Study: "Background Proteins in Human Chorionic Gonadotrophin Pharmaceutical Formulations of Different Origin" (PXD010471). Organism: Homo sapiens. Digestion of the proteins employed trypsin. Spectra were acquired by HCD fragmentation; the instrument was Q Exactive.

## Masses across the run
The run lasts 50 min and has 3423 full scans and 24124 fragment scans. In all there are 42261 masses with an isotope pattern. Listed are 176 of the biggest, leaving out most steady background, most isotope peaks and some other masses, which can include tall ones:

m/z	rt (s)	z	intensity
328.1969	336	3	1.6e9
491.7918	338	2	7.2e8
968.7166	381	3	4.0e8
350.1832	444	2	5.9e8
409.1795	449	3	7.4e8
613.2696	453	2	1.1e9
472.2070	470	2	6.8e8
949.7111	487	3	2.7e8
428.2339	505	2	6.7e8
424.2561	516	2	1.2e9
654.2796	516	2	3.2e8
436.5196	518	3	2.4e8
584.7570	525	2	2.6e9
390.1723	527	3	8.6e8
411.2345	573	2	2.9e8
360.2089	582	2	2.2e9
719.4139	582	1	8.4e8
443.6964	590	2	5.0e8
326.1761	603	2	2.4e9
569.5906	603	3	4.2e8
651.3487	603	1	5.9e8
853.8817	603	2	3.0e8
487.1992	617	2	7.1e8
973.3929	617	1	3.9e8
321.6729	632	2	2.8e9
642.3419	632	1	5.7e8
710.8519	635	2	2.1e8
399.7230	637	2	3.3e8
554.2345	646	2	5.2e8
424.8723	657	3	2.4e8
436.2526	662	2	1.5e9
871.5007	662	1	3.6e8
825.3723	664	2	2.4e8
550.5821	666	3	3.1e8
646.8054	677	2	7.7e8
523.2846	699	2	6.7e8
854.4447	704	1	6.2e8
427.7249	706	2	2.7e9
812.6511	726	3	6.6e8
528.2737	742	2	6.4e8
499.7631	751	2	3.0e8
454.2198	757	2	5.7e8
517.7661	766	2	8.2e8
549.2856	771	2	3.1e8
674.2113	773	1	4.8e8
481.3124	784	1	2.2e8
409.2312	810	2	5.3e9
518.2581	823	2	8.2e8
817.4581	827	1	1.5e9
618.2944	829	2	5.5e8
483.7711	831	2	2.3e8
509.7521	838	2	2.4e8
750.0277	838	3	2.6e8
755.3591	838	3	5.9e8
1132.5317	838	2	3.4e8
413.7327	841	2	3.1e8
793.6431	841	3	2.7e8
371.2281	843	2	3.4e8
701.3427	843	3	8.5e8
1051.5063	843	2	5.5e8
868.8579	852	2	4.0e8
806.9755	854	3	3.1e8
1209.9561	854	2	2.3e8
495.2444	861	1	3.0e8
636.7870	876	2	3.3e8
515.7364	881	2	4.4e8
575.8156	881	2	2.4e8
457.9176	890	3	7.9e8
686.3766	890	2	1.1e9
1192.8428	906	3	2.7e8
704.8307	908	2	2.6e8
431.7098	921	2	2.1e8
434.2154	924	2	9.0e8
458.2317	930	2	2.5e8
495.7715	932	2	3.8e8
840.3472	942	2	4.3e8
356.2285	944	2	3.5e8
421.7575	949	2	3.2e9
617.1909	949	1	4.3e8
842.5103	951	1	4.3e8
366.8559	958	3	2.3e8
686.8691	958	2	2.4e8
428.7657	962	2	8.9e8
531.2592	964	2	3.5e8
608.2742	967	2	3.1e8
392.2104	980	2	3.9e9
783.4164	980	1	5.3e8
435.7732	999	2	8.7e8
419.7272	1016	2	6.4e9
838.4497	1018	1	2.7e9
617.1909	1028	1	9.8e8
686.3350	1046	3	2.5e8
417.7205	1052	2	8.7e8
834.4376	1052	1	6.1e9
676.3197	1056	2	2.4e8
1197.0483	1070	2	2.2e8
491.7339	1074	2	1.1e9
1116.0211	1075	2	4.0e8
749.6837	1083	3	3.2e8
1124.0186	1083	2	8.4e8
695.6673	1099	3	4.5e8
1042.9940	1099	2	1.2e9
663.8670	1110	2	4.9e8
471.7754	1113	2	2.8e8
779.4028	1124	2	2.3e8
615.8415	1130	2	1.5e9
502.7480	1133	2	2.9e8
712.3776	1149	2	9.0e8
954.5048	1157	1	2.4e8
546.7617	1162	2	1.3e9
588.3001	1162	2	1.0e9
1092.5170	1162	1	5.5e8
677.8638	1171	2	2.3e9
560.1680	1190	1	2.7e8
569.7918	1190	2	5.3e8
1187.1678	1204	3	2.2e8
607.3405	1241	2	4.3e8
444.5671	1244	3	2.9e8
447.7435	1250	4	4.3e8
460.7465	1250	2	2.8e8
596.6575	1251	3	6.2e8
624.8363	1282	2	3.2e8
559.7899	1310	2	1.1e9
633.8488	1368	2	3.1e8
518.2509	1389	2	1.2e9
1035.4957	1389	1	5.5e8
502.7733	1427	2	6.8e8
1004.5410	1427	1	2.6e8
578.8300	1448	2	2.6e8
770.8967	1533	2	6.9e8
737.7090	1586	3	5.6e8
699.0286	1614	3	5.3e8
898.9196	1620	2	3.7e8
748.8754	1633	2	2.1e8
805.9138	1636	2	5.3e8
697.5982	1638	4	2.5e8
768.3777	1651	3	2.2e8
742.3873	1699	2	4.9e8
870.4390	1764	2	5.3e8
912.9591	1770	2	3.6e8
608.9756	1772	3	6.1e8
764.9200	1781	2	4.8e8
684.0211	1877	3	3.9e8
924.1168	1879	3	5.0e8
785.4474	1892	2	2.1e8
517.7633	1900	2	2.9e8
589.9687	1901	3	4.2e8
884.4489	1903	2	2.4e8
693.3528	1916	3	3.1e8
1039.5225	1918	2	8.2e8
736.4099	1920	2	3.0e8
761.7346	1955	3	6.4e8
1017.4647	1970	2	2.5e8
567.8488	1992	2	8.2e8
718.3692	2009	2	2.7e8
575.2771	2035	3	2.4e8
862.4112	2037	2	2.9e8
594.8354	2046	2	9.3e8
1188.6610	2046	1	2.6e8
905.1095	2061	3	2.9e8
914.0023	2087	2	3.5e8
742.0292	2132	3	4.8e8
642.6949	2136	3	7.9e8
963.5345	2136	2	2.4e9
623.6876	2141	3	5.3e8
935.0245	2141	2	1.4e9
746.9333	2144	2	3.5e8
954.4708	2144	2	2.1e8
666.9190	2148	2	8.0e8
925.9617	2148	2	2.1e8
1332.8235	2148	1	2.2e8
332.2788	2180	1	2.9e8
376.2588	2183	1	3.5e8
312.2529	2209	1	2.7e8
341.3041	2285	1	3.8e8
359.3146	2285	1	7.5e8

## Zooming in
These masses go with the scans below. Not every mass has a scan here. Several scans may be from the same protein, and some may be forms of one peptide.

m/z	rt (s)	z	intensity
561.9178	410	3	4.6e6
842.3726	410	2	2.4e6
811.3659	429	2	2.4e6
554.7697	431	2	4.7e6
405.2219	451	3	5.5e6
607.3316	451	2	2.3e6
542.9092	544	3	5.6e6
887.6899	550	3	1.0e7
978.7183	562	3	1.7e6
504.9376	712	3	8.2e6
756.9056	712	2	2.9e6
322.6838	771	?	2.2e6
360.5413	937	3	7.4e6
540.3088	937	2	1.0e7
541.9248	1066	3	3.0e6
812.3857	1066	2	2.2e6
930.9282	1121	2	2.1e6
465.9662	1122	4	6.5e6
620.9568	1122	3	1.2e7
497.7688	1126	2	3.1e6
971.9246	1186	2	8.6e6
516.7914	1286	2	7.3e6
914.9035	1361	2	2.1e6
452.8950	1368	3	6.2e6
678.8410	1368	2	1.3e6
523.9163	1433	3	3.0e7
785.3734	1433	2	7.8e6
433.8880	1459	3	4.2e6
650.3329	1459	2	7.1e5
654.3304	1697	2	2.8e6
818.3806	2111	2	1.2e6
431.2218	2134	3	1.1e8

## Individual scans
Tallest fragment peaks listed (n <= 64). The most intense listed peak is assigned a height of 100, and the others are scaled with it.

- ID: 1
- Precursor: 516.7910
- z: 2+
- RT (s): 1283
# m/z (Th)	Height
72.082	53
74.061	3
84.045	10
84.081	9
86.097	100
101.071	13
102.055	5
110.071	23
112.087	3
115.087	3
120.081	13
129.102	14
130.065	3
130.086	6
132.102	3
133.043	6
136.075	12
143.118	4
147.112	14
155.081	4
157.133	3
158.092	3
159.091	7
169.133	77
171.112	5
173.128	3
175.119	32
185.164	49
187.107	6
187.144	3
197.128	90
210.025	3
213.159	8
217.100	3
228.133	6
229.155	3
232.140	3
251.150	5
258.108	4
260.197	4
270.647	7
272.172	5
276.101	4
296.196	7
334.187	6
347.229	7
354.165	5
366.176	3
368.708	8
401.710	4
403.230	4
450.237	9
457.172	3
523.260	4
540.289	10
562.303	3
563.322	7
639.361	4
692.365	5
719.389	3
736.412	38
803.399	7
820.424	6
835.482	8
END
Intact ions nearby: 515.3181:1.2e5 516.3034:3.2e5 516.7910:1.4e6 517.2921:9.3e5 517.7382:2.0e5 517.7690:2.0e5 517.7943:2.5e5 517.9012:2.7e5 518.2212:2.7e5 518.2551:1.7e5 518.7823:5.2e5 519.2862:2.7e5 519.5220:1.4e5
Candidates:
1) LVQELCSLK - firm
Peak annotations:
mz,ion
72.082,Imm-V
84.045,Imm-E-H2O
84.081,Imm-K-NH3
86.097,Imm-L/I
101.071,Imm-Q
102.055,Imm-E
129.102,y1-H2O
130.086,y1-NH3
147.112,y1
185.164,a2
213.159,b2
260.197,y2
347.229,y3
401.710,y7-H2O++
450.237,y4
563.322,y5
692.365,y6
803.399,y7-NH3
820.424,y7

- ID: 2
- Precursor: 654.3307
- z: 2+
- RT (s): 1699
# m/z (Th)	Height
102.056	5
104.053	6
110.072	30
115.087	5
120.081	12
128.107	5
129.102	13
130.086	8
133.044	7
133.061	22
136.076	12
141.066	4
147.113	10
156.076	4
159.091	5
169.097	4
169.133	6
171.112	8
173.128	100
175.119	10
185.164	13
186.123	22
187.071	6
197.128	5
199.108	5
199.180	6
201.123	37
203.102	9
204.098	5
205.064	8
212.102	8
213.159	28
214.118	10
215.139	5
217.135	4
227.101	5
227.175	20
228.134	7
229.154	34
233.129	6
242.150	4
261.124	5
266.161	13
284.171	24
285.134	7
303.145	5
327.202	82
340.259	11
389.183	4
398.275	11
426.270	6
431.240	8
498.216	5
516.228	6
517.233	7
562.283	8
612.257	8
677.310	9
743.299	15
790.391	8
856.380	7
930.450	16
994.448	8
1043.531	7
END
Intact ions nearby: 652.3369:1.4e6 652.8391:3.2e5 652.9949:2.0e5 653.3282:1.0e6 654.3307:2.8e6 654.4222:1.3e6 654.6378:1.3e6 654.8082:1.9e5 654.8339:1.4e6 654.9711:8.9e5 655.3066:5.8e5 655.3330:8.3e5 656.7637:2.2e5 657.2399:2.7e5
Candidates:
1) SIIGM[+15.9949]IDMFHK - firm
Peak annotations:
mz,ion
104.053,Imm-M
110.072,Imm-H
120.081,Imm-F
129.102,y1-H2O
130.086,y1-NH3
147.113,y1
173.128,a2
201.123,b2
266.161,y2-H2O
284.171,y2
431.240,y3
562.283,y4
677.310,y5
790.391,y6
930.450,y8-CH4SO
994.448,y8
1043.531,y9-CH4SO
Looks chimeric with: TPEYYPNAGLIMNYC[+57.0215]R, 3+, precursor 654.64. Ions: y1 175.119, b2 199.108, y3 498.216, y4 612.257, y5 743.299, y6 856.380

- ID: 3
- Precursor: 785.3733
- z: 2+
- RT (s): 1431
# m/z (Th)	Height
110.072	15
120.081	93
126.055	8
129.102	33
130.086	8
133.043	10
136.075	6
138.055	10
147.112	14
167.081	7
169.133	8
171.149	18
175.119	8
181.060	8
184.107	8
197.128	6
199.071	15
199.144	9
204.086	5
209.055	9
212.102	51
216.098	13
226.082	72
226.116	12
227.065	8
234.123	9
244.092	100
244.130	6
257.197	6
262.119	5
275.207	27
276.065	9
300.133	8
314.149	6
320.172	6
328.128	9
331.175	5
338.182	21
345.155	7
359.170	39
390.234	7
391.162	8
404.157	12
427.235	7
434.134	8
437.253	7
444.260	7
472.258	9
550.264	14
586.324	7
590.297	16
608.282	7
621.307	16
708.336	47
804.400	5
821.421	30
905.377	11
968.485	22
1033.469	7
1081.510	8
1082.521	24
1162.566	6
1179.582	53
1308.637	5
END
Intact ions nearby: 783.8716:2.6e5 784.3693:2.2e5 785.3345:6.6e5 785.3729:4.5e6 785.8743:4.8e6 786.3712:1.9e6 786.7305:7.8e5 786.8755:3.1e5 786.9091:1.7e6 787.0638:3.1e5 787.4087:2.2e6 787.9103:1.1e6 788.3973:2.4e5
Candidates:
1) ENFPNFLSAC[+57.0215]DKK - firm
Peak annotations:
mz,ion
120.081,Imm-F
129.102,y1-H2O
130.086,y1-NH3
133.043,Imm-C(cam)
147.112,y1
184.107,int(PN-CO)
212.102,int(PN)
216.098,a2
226.082,b2-H2O
227.065,b2-NH3
234.123,int(NF-CO)
244.092,b2
244.130,int(DK)
257.197,y2-H2O
262.119,int(NF)
275.207,y2
276.065,int(C[+57.0215]D)
359.170,int(NFP)
390.234,y3
391.162,b3
404.157,int(C[+57.0215]DK)
434.134,int(SAC[+57.0215]D)
472.258,int(PNFL)
550.264,y4
590.297,y10++
621.307,y5
708.336,y6
804.400,y7-NH3
821.421,y7
968.485,y8
1082.521,y9
1162.566,y10-NH3
1179.582,y10
1308.637,y11-H2O

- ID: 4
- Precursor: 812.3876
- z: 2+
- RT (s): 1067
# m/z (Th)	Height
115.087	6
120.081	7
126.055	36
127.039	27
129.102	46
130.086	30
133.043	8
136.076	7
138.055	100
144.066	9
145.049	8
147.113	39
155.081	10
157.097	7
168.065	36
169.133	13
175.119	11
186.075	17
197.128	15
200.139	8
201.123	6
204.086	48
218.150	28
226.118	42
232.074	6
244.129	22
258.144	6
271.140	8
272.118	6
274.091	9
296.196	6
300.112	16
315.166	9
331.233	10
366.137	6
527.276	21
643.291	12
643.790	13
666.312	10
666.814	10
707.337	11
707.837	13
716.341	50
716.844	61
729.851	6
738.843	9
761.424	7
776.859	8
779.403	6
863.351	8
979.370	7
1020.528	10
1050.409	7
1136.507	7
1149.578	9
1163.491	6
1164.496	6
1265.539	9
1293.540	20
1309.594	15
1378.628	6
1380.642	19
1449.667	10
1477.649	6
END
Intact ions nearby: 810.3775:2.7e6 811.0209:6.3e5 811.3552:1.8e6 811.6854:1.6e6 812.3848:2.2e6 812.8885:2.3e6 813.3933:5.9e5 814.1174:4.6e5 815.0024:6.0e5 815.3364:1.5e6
Candidates:
1) SVAC[+57.0215]EC[+57.0215]RPGFELAK - good
Peak annotations:
mz,ion
120.081,Imm-F
129.102,y1-H2O
130.086,y1-NH3
133.043,Imm-C(cam)
147.113,y1
200.139,y2-H2O
201.123,y2-NH3
218.150,y2
258.144,b3
331.233,y3
761.424,y7
863.351,b7
1164.496,b10
1265.539,a11
1293.540,b11
1449.667,a13
1477.649,b13

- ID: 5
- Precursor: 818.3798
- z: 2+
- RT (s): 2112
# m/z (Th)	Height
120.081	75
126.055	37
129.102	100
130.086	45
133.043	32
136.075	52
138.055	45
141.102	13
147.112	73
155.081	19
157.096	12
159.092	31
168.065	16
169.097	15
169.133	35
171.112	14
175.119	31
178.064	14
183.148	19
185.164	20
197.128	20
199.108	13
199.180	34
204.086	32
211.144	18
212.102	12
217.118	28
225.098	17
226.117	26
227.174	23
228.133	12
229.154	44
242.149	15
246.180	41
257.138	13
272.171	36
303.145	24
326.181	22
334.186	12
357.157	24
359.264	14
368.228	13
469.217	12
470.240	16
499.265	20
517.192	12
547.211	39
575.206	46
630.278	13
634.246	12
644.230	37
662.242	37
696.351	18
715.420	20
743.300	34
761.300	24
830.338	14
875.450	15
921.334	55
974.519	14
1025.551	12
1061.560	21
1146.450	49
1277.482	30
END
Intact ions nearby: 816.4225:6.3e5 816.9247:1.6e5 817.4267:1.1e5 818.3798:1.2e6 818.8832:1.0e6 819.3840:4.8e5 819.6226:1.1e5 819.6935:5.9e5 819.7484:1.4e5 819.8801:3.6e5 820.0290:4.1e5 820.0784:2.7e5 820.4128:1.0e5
Candidates:
1) C[+39.9949]FFHSVC[+57.0215]PAGMIVK - fair
Peak annotations:
mz,ion
120.081,Imm-F
129.102,y1-H2O
130.086,y1-NH3
133.043,Imm-C(cam)
147.112,y1
226.117,int(PAG)
229.154,y2-NH3
246.180,y2
357.157,int(VC[+57.0215]P)
359.264,y3
470.240,int(PAGMI)
547.211,a4
575.206,b4
634.246,a5
644.230,b5-H2O
662.242,b5
715.420,y7
743.300,b6-H2O
761.300,b6
875.450,y8
921.334,b7
974.519,y9
1061.560,y10
1146.450,b10
1277.482,b11

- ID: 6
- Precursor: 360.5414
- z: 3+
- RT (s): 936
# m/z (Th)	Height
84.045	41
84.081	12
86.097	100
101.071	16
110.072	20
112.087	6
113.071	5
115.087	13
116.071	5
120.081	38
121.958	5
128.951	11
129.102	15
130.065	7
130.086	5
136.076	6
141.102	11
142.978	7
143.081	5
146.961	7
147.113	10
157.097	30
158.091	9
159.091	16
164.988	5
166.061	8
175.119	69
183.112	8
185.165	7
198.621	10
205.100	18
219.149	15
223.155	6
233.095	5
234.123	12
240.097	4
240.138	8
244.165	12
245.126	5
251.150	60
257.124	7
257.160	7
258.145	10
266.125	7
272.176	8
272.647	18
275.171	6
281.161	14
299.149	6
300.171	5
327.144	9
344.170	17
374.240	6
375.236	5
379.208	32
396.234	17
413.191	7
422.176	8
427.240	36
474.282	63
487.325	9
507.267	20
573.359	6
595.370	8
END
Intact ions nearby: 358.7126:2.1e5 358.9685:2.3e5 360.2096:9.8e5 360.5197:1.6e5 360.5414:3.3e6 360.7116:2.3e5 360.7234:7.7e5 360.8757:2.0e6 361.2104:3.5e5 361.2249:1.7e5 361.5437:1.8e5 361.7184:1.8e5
Candidates:
1) LHQQVLWR - good
Peak annotations:
mz,ion
84.045,Imm-Q-NH3
86.097,Imm-L/I
101.071,Imm-Q
110.072,Imm-H
112.087,Imm-R-NH3
158.091,y1-NH3
159.091,Imm-W
175.119,y1
223.155,a2
251.150,b2
257.124,int(QQ)
266.125,int(HQ)
272.176,int(LW-CO)
300.171,int(LW)
344.170,y2-NH3
379.208,b3
474.282,y3
507.267,b4

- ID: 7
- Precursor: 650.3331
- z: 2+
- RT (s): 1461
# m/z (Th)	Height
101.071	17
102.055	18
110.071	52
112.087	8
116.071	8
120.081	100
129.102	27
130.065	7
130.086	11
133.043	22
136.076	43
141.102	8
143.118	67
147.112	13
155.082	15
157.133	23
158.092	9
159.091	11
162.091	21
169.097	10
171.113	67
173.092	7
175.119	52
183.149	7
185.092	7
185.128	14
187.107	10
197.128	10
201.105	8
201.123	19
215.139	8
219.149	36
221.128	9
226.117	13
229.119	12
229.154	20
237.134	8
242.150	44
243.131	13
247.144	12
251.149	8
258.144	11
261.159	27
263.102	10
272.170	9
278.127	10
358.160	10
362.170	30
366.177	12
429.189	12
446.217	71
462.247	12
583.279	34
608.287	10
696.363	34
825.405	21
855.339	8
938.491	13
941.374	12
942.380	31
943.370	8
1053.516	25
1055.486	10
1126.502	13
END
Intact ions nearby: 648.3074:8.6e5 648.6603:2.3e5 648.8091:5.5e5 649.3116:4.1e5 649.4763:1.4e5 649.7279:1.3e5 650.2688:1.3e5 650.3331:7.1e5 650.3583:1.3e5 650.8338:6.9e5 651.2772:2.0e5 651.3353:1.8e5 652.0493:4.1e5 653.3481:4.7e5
Candidates:
1) VFDLELHPACR - firm
Peak annotations:
mz,ion
102.055,Imm-E
110.071,Imm-H
112.087,Imm-R-NH3
120.081,Imm-F
158.092,y1-NH3
175.119,y1
219.149,a2
247.144,b2
278.127,y2
358.160,int(DLE)
362.170,b3
429.189,y4-NH3
446.217,y4
583.279,y5
696.363,y6
825.405,y7
938.491,y8
1053.516,y9

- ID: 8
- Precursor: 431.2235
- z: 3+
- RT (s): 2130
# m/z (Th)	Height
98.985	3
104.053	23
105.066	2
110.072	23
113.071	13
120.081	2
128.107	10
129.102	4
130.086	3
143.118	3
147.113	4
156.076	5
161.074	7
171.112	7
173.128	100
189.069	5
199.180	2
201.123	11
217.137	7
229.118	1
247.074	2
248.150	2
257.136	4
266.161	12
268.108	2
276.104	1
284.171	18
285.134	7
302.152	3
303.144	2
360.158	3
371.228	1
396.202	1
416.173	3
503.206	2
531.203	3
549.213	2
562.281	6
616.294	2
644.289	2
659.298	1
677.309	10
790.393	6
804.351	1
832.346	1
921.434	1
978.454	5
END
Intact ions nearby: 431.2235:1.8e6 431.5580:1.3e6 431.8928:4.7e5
Compared with scan 2, the neutral mass is about 16.00 Da lighter. Recurring here: that scan's b2, y1, y2, y4, y5 and y6. Moved by the same mass: scan 2's y8 to 978.454.
Candidates:
1) SIIGMIDMFHK - firm
Peak annotations:
mz,ion
104.053,Imm-M
110.072,Imm-H
120.081,Imm-F
129.102,y1-H2O
130.086,y1-NH3
143.118,int(IG-CO)
147.113,y1
161.074,int(GM-CO)
171.112,int(IG)
173.128,a2
189.069,int(GM)
201.123,b2
229.118,int(ID)
247.074,int(DM)
266.161,y2-H2O
284.171,y2
285.134,int(FH)
302.152,int(IGM)
360.158,int(MID)
371.228,b4
416.173,int(MFH)
531.203,int(DMFH)
562.281,y4
659.298,y5-H2O
677.309,y5
790.393,y6
921.434,y7
978.454,y8

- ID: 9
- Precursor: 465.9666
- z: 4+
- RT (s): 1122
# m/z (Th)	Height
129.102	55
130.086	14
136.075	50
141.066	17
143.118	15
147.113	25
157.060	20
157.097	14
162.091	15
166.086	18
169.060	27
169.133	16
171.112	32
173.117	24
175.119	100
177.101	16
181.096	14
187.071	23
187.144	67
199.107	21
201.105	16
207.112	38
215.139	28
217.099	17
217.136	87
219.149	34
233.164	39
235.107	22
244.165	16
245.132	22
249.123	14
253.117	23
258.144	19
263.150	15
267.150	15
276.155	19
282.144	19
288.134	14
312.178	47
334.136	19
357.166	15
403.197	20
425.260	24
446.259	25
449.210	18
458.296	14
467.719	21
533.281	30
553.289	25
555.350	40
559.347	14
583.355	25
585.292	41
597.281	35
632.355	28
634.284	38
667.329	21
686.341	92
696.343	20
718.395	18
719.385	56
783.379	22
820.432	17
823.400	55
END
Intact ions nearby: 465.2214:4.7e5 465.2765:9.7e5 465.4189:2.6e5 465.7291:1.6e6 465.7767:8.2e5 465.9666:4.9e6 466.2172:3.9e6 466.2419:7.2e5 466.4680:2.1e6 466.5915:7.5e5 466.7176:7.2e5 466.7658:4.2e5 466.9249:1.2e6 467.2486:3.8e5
Candidates:
1) EGFFLSDNQHTC[+57.0215]IHR - firm
Peak annotations:
mz,ion
169.060,b2-H2O
175.119,y1
187.071,b2
312.178,y2
334.136,b3
403.197,y6-H2O++
425.260,y3
467.719,y7-NH3++
585.292,y4
634.284,y10++
686.341,y5
823.400,y6

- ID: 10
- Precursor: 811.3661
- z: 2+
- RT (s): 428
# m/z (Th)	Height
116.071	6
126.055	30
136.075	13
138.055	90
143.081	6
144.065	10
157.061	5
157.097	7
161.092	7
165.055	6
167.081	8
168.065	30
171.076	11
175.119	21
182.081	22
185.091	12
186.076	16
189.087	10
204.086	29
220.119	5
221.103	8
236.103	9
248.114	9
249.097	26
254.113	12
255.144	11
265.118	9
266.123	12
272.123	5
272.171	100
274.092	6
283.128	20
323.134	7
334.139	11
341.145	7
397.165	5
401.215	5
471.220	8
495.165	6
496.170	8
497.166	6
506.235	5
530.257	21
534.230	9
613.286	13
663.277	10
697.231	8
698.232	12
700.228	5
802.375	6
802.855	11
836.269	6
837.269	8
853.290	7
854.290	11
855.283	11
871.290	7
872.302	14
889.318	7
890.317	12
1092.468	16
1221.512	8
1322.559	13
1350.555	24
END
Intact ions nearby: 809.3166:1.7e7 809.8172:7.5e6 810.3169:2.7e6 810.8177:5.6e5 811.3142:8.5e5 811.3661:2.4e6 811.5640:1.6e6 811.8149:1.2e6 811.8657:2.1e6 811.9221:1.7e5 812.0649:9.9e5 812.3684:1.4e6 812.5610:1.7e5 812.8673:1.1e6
Candidates:
1) [-17.0265]-QGVEHEASRDEEPR - firm
Peak annotations:
mz,ion
175.119,y1
255.144,y2-NH3
272.171,y2
401.215,y3
471.220,y8-H2O++
506.235,a5
530.257,y4
534.230,b5
613.286,y10++
663.277,b6
802.855,precursor-NH3++
1092.468,b10
1221.512,b11
1322.559,a12
1350.555,b12

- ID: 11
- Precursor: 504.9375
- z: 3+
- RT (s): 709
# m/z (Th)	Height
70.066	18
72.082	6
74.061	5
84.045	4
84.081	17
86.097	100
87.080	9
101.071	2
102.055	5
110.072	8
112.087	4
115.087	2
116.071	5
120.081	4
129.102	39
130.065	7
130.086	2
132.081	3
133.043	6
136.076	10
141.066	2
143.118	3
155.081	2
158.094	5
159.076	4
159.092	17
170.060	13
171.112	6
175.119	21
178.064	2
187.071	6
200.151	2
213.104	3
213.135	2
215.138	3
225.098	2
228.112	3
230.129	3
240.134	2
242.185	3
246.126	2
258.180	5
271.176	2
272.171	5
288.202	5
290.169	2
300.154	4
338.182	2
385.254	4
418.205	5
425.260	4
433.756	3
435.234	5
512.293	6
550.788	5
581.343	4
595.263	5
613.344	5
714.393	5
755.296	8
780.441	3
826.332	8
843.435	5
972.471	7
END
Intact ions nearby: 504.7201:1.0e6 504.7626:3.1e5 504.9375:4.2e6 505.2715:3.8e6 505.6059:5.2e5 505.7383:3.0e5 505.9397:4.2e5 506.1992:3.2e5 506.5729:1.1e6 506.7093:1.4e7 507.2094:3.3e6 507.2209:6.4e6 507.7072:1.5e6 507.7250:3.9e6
Candidates:
1) IGEIKEETTSHLR - firm
Peak annotations:
mz,ion
74.061,Imm-T
84.045,Imm-E-H2O
84.081,Imm-K-NH3
86.097,Imm-L/I
102.055,Imm-E
110.072,Imm-H
112.087,Imm-R-NH3
143.118,a2
158.094,y1-NH3
159.076,int(GE-CO)
171.112,b2
175.119,y1
187.071,int(GE)
213.135,y3++
225.098,int(SH)
242.185,int(IK)
288.202,y2
300.154,b3
338.182,int(SHL)
425.260,y3
512.293,y4
550.788,y9++
613.344,y5
714.393,y6
843.435,y7
972.471,y8

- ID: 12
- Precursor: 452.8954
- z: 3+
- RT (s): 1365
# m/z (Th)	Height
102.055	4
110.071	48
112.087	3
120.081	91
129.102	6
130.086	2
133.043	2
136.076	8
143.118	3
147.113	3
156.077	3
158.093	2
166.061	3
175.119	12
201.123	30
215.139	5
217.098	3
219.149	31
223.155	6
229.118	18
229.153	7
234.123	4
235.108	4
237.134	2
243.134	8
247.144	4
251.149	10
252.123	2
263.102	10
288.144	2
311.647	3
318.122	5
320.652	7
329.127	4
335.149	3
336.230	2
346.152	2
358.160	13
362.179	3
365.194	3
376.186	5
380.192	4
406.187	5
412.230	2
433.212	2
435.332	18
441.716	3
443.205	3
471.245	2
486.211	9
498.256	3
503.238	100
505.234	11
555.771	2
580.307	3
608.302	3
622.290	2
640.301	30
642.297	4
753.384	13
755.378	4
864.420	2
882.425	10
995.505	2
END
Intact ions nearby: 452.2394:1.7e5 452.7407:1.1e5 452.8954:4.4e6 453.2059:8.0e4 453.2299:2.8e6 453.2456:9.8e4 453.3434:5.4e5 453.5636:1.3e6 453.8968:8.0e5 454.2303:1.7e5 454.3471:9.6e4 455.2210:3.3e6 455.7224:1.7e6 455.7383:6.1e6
Against scan 7, this peptide measures about 57.01 Da heavier. The peaks in common include scan 7's b2 and y1. Shifted by that mass: that scan's y2 to 335.149, y4 to 503.238, y5 to 640.301, y6 to 753.384, y7 to 882.425.
Candidates:
1) VFDLELHPAC[+57.0215]R - firm
Peak annotations:
mz,ion
102.055,Imm-E
110.071,Imm-H
112.087,Imm-R-NH3
120.081,Imm-F
133.043,Imm-C(cam)
158.093,y1-NH3
175.119,y1
201.123,int(DL-CO)
215.139,int(LE-CO)
219.149,a2
223.155,int(LH-CO)
229.118,int(DL)
235.108,int(FD-CO)
243.134,int(LE)
247.144,b2
251.149,int(LH)
252.123,y4++
263.102,int(FD)
318.122,y2-NH3
320.652,y5++
329.127,int(PAC[+57.0215])
335.149,y2
358.160,int(DLE)
362.179,int(ELH-H2O)
376.186,int(FDL)
380.192,int(ELH)
406.187,y3
441.716,y7++
471.245,int(DLEL)
486.211,y4-NH3
498.256,y8++
503.238,y4
555.771,y9++
640.301,y5
753.384,y6
864.420,y7-H2O
882.425,y7
995.505,y8

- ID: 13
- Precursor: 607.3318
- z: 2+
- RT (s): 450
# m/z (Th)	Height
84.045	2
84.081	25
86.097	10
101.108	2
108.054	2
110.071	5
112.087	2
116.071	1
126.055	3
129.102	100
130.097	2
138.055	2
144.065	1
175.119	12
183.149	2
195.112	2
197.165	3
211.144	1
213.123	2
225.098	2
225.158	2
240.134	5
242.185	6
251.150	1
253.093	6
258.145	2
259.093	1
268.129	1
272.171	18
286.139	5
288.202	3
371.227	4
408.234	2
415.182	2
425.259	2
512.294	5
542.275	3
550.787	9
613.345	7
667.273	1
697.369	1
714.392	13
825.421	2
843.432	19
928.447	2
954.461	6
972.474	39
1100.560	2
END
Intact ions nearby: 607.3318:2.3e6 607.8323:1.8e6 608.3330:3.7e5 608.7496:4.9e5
Compared with scan 11, the neutral mass is about 299.14 Da lighter. Recurring here: that scan's y2, y3, y4, y5, y6, y7, y8 and y9++.
Candidates:
1) IKEETTSHLR - firm
Peak annotations:
mz,ion
84.045,Imm-E-H2O
84.081,Imm-K-NH3
86.097,Imm-L/I
101.108,Imm-K
110.071,Imm-H
112.087,Imm-R-NH3
175.119,y1
225.098,int(SH)
225.158,b2-NH3
240.134,int(KE-H2O)
242.185,b2
251.150,int(HL)
258.145,int(KE)
259.093,int(EE)
288.202,y2
371.227,b3
408.234,y3-NH3
425.259,y3
512.294,y4
542.275,y9-NH3++
550.787,y9++
613.345,y5
697.369,y6-NH3
714.392,y6
825.421,y7-H2O
843.432,y7
954.461,y8-H2O
972.474,y8
1100.560,y9

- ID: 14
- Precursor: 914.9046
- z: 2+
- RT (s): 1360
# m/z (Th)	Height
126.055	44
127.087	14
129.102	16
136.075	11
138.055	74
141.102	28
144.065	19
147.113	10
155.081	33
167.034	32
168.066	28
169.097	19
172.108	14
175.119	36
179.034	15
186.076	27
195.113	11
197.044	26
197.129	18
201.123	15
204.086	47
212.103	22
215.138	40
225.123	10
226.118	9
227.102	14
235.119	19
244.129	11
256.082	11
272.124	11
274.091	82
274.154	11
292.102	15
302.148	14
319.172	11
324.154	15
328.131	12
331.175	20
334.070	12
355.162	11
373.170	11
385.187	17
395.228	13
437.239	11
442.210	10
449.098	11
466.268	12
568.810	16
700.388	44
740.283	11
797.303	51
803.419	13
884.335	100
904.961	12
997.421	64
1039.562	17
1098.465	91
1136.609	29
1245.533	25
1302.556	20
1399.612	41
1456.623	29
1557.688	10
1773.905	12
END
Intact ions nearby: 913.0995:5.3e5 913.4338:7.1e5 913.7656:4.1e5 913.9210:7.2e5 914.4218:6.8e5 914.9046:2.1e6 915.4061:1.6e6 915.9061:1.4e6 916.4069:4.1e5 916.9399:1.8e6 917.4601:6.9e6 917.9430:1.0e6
Candidates:
1) DGVTGPGFTLSGSCCQGSR - firm
Peak annotations:
mz,ion
175.119,y1
212.103,int(GPG)
244.129,a3
272.124,b3
302.148,y3-NH3
319.172,y3
355.162,b4-H2O
373.170,b4
740.283,y7
797.303,y8
884.335,y9
997.421,y10
1098.465,y11
1245.533,y12
1302.556,y13
1399.612,y14
1456.623,y15
1557.688,y16

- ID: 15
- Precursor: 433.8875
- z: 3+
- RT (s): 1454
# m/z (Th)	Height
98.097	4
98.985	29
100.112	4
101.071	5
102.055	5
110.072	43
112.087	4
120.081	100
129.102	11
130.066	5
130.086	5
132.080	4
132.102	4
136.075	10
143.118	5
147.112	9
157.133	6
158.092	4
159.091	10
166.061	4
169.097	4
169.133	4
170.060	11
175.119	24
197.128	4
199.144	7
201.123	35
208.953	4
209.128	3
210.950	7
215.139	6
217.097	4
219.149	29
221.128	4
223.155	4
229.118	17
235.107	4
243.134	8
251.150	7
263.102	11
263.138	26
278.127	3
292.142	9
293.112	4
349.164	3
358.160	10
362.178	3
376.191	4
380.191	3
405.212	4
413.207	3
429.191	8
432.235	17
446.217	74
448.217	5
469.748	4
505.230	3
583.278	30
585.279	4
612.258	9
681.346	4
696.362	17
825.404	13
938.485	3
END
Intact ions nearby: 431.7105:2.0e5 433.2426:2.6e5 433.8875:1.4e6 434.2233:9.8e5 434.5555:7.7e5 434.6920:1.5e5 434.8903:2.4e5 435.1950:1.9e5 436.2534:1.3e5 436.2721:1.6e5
Same neutral mass as scan 7, at another charge and at about the same time. Recurring here: scan 7's y1, y2, y4, y5, y6, y7 and y8.
Candidates:
1) VFDLELHPACR - firm
Peak annotations:
mz,ion
102.055,Imm-E
110.072,Imm-H
112.087,Imm-R-NH3
120.081,Imm-F
158.092,y1-NH3
169.097,int(PA)
175.119,y1
201.123,int(DL-CO)
215.139,int(LE-CO)
219.149,a2
223.155,int(LH-CO)
229.118,int(DL)
235.107,int(FD-CO)
243.134,int(LE)
251.150,int(LH)
263.102,int(FD)
278.127,y2
292.142,y5++
349.164,y3
358.160,int(DLE)
380.191,int(ELH)
413.207,y7++
429.191,y4-NH3
446.217,y4
469.748,y8++
505.230,int(FDLE)
583.278,y5
696.362,y6
825.404,y7
938.485,y8

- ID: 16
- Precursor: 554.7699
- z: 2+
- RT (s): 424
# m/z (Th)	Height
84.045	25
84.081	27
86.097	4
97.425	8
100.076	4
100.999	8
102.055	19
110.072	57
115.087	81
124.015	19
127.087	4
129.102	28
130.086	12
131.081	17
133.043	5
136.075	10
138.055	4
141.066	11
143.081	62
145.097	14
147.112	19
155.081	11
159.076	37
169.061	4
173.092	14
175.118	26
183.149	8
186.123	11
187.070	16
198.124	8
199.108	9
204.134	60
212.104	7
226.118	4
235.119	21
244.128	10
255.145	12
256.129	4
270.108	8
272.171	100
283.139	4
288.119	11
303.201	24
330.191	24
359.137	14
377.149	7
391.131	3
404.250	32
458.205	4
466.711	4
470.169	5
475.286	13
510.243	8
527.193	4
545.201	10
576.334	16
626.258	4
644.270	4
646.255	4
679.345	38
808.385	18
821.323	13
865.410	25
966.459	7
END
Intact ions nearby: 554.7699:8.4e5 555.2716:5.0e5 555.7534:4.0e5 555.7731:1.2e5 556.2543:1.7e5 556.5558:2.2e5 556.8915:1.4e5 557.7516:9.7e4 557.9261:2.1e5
Candidates:
1) AATGECTATVGK - firm
Peak annotations:
mz,ion
84.045,Imm-E-H2O
84.081,Imm-K-NH3
102.055,Imm-E
115.087,a2
129.102,y1-H2O
130.086,y1-NH3
143.081,b2
147.112,y1
186.123,y2-H2O
204.134,y2
226.118,b3-H2O
244.128,b3
270.108,int(TGE-H2O)
283.139,b4-H2O
288.119,int(TGE)
303.201,y3
377.149,int(CTAT)
404.250,y4
475.286,y5
510.243,y11-H2O++
576.334,y6
679.345,y7
808.385,y8
865.410,y9
966.459,y10

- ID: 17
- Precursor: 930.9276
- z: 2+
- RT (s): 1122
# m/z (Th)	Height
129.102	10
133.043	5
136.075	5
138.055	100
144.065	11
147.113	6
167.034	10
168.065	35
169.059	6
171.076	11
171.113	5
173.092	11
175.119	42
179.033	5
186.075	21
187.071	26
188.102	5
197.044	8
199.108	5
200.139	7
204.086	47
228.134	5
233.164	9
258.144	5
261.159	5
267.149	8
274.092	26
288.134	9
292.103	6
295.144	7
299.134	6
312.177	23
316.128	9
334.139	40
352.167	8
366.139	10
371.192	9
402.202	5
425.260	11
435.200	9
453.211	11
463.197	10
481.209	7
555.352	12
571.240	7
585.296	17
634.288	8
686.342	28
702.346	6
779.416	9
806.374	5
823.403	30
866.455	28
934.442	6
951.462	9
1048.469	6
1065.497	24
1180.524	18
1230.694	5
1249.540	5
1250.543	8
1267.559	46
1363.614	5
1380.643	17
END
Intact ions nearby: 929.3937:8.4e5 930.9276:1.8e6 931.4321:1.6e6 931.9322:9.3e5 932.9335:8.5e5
The same neutral mass as scan 9, at another charge and at about the same time. Recurring here: scan 9's b3, y1, y2, y3, y4, y5, y6 and y10++.
Candidates:
1) EGFFLSDNQHTC[+57.0215]IHR - firm
Peak annotations:
mz,ion
133.043,Imm-C(cam)
169.059,b2-H2O
175.119,y1
187.071,b2
233.164,int(FL-CO)
261.159,int(FL)
267.149,int(FF-CO)
295.144,int(FF)
312.177,y2
316.128,b3-H2O
334.139,b3
352.167,int(GFF)
425.260,y3
453.211,a4
463.197,b4-H2O
481.209,b4
585.296,y4
634.288,y10++
686.342,y5
806.374,y6-NH3
823.403,y6
934.442,y7-NH3
951.462,y7
1048.469,y8-NH3
1065.497,y8
1180.524,y9
1249.540,y10-H2O
1250.543,y10-NH3
1267.559,y10
1363.614,y11-NH3
1380.643,y11

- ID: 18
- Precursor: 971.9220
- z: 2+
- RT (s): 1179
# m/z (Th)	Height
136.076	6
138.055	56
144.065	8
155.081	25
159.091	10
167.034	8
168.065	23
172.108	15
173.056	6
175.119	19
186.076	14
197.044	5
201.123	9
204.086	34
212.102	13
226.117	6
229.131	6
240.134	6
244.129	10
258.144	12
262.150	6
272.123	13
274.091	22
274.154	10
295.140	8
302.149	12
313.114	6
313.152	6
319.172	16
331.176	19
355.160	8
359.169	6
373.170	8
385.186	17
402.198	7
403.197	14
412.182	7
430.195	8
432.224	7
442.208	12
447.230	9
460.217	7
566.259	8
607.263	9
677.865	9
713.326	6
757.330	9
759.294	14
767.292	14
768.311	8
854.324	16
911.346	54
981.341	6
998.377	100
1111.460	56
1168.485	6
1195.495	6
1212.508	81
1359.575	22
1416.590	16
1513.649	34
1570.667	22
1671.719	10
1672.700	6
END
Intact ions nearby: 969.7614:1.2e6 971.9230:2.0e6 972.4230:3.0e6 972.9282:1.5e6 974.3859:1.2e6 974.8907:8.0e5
Compared with scan 14, this peptide measures about 114.03 Da heavier. Shared peaks include scan 14's b3, b4, y1 and y3. Shifted by that mass: scan 14's y7 to 854.324, y8 to 911.346, y9 to 998.377, y10 to 1111.460, y11 to 1212.508.
Candidates:
1) DGVTGPGFTLSGSC[+57.0215]C[+57.0215]QGSR - firm
Peak annotations:
mz,ion
155.081,int(GP)
173.056,b2
175.119,y1
201.123,int(VT)
212.102,int(GPG)
240.134,int(GVT-H2O)
244.129,a3
258.144,int(GVT)
262.150,y2
272.123,b3
302.149,y3-NH3
313.152,int(TGPG)
319.172,y3
355.160,b4-H2O
359.169,int(GPGF)
373.170,b4
402.198,a5
403.197,int(PGFT)
412.182,b5-H2O
430.195,b5
447.230,y4
566.259,b7-H2O
607.263,y5
713.326,b8-H2O
757.330,y14++
767.292,y6
854.324,y7
911.346,y8
981.341,y9-NH3
998.377,y9
1111.460,y10
1212.508,y11
1359.575,y12
1416.590,y13
1513.649,y14
1570.667,y15
1671.719,y16

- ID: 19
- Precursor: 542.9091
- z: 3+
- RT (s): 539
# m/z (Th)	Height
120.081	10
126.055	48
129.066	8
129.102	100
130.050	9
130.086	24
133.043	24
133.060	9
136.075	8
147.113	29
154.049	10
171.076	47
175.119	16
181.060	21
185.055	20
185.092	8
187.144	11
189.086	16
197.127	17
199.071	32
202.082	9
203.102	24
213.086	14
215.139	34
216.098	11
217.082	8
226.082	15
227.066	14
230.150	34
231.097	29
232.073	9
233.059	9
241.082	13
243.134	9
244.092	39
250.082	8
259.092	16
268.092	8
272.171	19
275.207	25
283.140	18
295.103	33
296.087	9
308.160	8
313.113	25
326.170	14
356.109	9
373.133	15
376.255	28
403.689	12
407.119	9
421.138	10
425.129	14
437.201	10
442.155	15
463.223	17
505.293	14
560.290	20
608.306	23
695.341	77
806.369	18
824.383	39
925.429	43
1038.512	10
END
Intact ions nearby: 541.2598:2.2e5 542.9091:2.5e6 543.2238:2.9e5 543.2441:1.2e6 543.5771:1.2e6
Candidates:
1) ESNEELTESCETKK - firm
Peak annotations:
mz,ion
129.102,y1-H2O
130.086,y1-NH3
147.113,y1
189.086,a2
199.071,b2-H2O
217.082,b2
275.207,y2
313.113,b3-H2O
373.133,int(NEE)
376.255,y3
403.689,y7-H2O++
421.138,int(TESC)
442.155,b4-H2O
463.223,y8++
505.293,y4
608.306,y5
695.341,y6
806.369,y7-H2O
824.383,y7
925.429,y8
1038.512,y9

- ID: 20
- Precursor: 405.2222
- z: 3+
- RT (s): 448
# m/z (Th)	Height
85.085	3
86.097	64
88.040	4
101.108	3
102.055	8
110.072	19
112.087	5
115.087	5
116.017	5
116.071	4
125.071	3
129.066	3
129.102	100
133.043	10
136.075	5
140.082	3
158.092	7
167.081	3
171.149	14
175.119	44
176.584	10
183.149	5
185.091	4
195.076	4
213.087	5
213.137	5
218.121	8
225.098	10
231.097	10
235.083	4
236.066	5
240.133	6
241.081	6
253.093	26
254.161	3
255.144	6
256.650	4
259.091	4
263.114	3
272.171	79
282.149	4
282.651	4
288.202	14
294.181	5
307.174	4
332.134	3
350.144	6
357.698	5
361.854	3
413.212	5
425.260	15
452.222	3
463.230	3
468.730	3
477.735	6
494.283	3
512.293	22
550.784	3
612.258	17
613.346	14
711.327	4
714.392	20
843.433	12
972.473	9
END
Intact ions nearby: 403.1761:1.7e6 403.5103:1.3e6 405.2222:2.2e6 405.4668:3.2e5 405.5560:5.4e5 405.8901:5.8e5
The same neutral mass as scan 13, at another charge and at about the same time. Shared peaks include that scan's y2, y3, y4, y5, y6, y7, y8 and y9++.
Candidates:
1) IKEETTSHLR - firm
Peak annotations:
mz,ion
86.097,Imm-L/I
101.108,Imm-K
102.055,Imm-E
110.072,Imm-H
112.087,Imm-R-NH3
158.092,y1-NH3
175.119,y1
213.137,y3++
256.650,y4++
288.202,y2
307.174,y5++
357.698,y6++
413.212,y7-H2O++
425.260,y3
477.735,y8-H2O++
494.283,y4-H2O
512.293,y4
550.784,y9++
613.346,y5
714.392,y6
843.433,y7
972.473,y8

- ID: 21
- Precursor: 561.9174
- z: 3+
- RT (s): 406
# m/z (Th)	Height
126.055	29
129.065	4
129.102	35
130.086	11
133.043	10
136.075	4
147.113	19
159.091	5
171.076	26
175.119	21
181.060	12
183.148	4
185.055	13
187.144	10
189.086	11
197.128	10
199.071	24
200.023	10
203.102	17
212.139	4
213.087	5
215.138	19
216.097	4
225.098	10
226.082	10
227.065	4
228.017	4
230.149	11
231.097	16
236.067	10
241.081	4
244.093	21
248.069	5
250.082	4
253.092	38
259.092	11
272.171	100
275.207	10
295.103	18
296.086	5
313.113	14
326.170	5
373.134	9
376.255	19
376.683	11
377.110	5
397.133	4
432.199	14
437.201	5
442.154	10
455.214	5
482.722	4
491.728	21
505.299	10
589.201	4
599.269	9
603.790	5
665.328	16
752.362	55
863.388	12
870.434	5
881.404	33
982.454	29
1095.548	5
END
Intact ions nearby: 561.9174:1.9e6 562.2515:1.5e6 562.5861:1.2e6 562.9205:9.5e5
Compared with scan 19, this peptide measures about 57.02 Da heavier. The peaks in common include that scan's y1, y2, y3 and y4. Moved by the same mass, divided by the ion's charge: scan 19's y5 to 665.328, y6 to 752.362, y7 to 881.404, y8 to 982.454, y8++ to 491.728.
Candidates:
1) ESNEELTESC[+57.0215]ETKK - firm
Peak annotations:
mz,ion
129.102,y1-H2O
130.086,y1-NH3
133.043,Imm-C(cam)
147.113,y1
189.086,a2
199.071,b2-H2O
275.207,y2
313.113,b3-H2O
373.134,int(NEE)
376.255,y3
376.683,y6++
377.110,int(ESC[+57.0215])
432.199,y7-H2O++
442.154,b4-H2O
482.722,y8-H2O++
491.728,y8++
505.299,y4
603.790,y10-H2O++
665.328,y5
752.362,y6
863.388,y7-H2O
881.404,y7
982.454,y8

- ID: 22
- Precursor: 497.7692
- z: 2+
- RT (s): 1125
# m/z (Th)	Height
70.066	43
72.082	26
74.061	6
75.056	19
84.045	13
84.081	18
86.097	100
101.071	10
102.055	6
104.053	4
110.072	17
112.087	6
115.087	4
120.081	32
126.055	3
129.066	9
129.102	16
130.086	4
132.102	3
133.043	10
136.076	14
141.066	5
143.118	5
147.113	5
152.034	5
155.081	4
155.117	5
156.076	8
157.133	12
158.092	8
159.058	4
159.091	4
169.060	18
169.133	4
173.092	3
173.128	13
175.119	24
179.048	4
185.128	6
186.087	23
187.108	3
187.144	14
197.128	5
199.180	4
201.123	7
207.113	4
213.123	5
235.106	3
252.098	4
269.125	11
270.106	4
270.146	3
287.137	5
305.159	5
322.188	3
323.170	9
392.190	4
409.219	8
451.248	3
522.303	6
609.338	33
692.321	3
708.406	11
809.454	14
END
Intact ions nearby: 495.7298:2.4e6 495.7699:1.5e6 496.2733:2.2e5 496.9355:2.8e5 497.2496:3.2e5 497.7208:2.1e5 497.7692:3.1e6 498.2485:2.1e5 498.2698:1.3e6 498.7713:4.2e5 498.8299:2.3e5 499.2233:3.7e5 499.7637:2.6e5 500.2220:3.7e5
Candidates:
1) GQTVSLSFR - firm
Peak annotations:
mz,ion
72.082,Imm-V
74.061,Imm-T
84.045,Imm-Q-NH3
86.097,Imm-L/I
101.071,Imm-Q
112.087,Imm-R-NH3
120.081,Imm-F
158.092,a2
169.060,b2-NH3
173.128,int(TV-CO)
175.119,y1
186.087,b2
187.108,int(VS)
201.123,int(TV)
207.113,int(SF-CO)
235.106,int(SF)
269.125,b3-H2O
270.106,b3-NH3
287.137,b3
305.159,y2-NH3
322.188,y2
392.190,y3-NH3
409.219,y3
522.303,y4
609.338,y5
708.406,y6
809.454,y7

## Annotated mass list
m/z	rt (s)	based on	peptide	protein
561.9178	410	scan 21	ESNEELTESC[+57.0215]ETKK	KNG1
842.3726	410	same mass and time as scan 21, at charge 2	ESNEELTESC[+57.0215]ETKK	KNG1
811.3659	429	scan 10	[-17.0265]-QGVEHEASRDEEPR	LYPD3
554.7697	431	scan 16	AATGECTATVGK	KNG1
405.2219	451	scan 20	IKEETTSHLR	a variant or close relative of KNG1
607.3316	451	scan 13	IKEETTSHLR	a variant or close relative of KNG1
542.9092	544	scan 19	ESNEELTESCETKK	KNG1
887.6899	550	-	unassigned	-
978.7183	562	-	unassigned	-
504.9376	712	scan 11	IGEIKEETTSHLR	a variant or close relative of KNG1
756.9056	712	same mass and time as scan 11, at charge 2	IGEIKEETTSHLR	a variant or close relative of KNG1
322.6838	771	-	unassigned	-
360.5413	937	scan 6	LHQQVLWR	PRND
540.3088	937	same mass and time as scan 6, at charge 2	LHQQVLWR	PRND
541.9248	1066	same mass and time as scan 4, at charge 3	SVAC[+57.0215]EC[+57.0215]RPGFELAK	SCUBE2
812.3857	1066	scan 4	SVAC[+57.0215]EC[+57.0215]RPGFELAK	SCUBE2
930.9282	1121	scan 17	EGFFLSDNQHTC[+57.0215]IHR	SCUBE2
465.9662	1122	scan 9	EGFFLSDNQHTC[+57.0215]IHR	SCUBE2
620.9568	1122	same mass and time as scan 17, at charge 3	EGFFLSDNQHTC[+57.0215]IHR	SCUBE2
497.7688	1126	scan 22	GQTVSLSFR	PCOLCE
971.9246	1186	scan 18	DGVTGPGFTLSGSC[+57.0215]C[+57.0215]QGSR	LYPD3
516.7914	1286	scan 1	LVQELCSLK	PRND
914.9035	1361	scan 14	DGVTGPGFTLSGSCCQGSR	LYPD3
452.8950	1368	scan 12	VFDLELHPAC[+57.0215]R	PCOLCE
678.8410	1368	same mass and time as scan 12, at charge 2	VFDLELHPAC[+57.0215]R	PCOLCE
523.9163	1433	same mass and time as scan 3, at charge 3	ENFPNFLSAC[+57.0215]DKK	S100A7 (or a close relative)
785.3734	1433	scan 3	ENFPNFLSAC[+57.0215]DKK	S100A7 (or a close relative)
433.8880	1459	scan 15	VFDLELHPACR	PCOLCE
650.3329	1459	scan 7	VFDLELHPACR	PCOLCE
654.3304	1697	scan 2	SIIGM[+15.9949]IDMFHK	S100A7 (or a close relative)
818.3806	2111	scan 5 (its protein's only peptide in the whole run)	C[+39.9949]FFHSVC[+57.0215]PAGMIVK (uncertain)	TNFRSF8, if the peptide is right (rests on one peptide)
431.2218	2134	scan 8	SIIGMIDMFHK	S100A7 (or a close relative)

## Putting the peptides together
- Scans 1 and 6: 2 peptides of Prion-like protein doppel (PRND, Q9UKY0). These scans cover residues 127-143 of its 176 residues.
- Scans 2, 3 and 8: 2 peptides of Protein S100-A7 (S100A7, P31151). These scans cover residues 9-19 and 38-50 of its 101 residues. Each could also come from a close relative.
- Scans 4, 9 and 17: 2 peptides of Signal peptide, CUB and EGF-like domain-containing protein 2 (SCUBE2, Q9NQ36). These scans cover residues 156-170 and 195-208 of its 999 residues.
- Scans 7, 12, 15 and 22: 2 peptides of Procollagen C-endopeptidase enhancer 1 (PCOLCE, Q15113). These scans cover residues 72-91 of its 449 residues.
- Scans 10, 14 and 18: 2 peptides of Ly6/PLAUR domain-containing protein 3 (LYPD3, O95274). These scans cover residues 202-220 and 282-295 of its 346 residues.
- Scans 11, 13, 16, 19, 20 and 21: 4 peptides of Kininogen-1 (KNG1, P01042) or of its close relatives.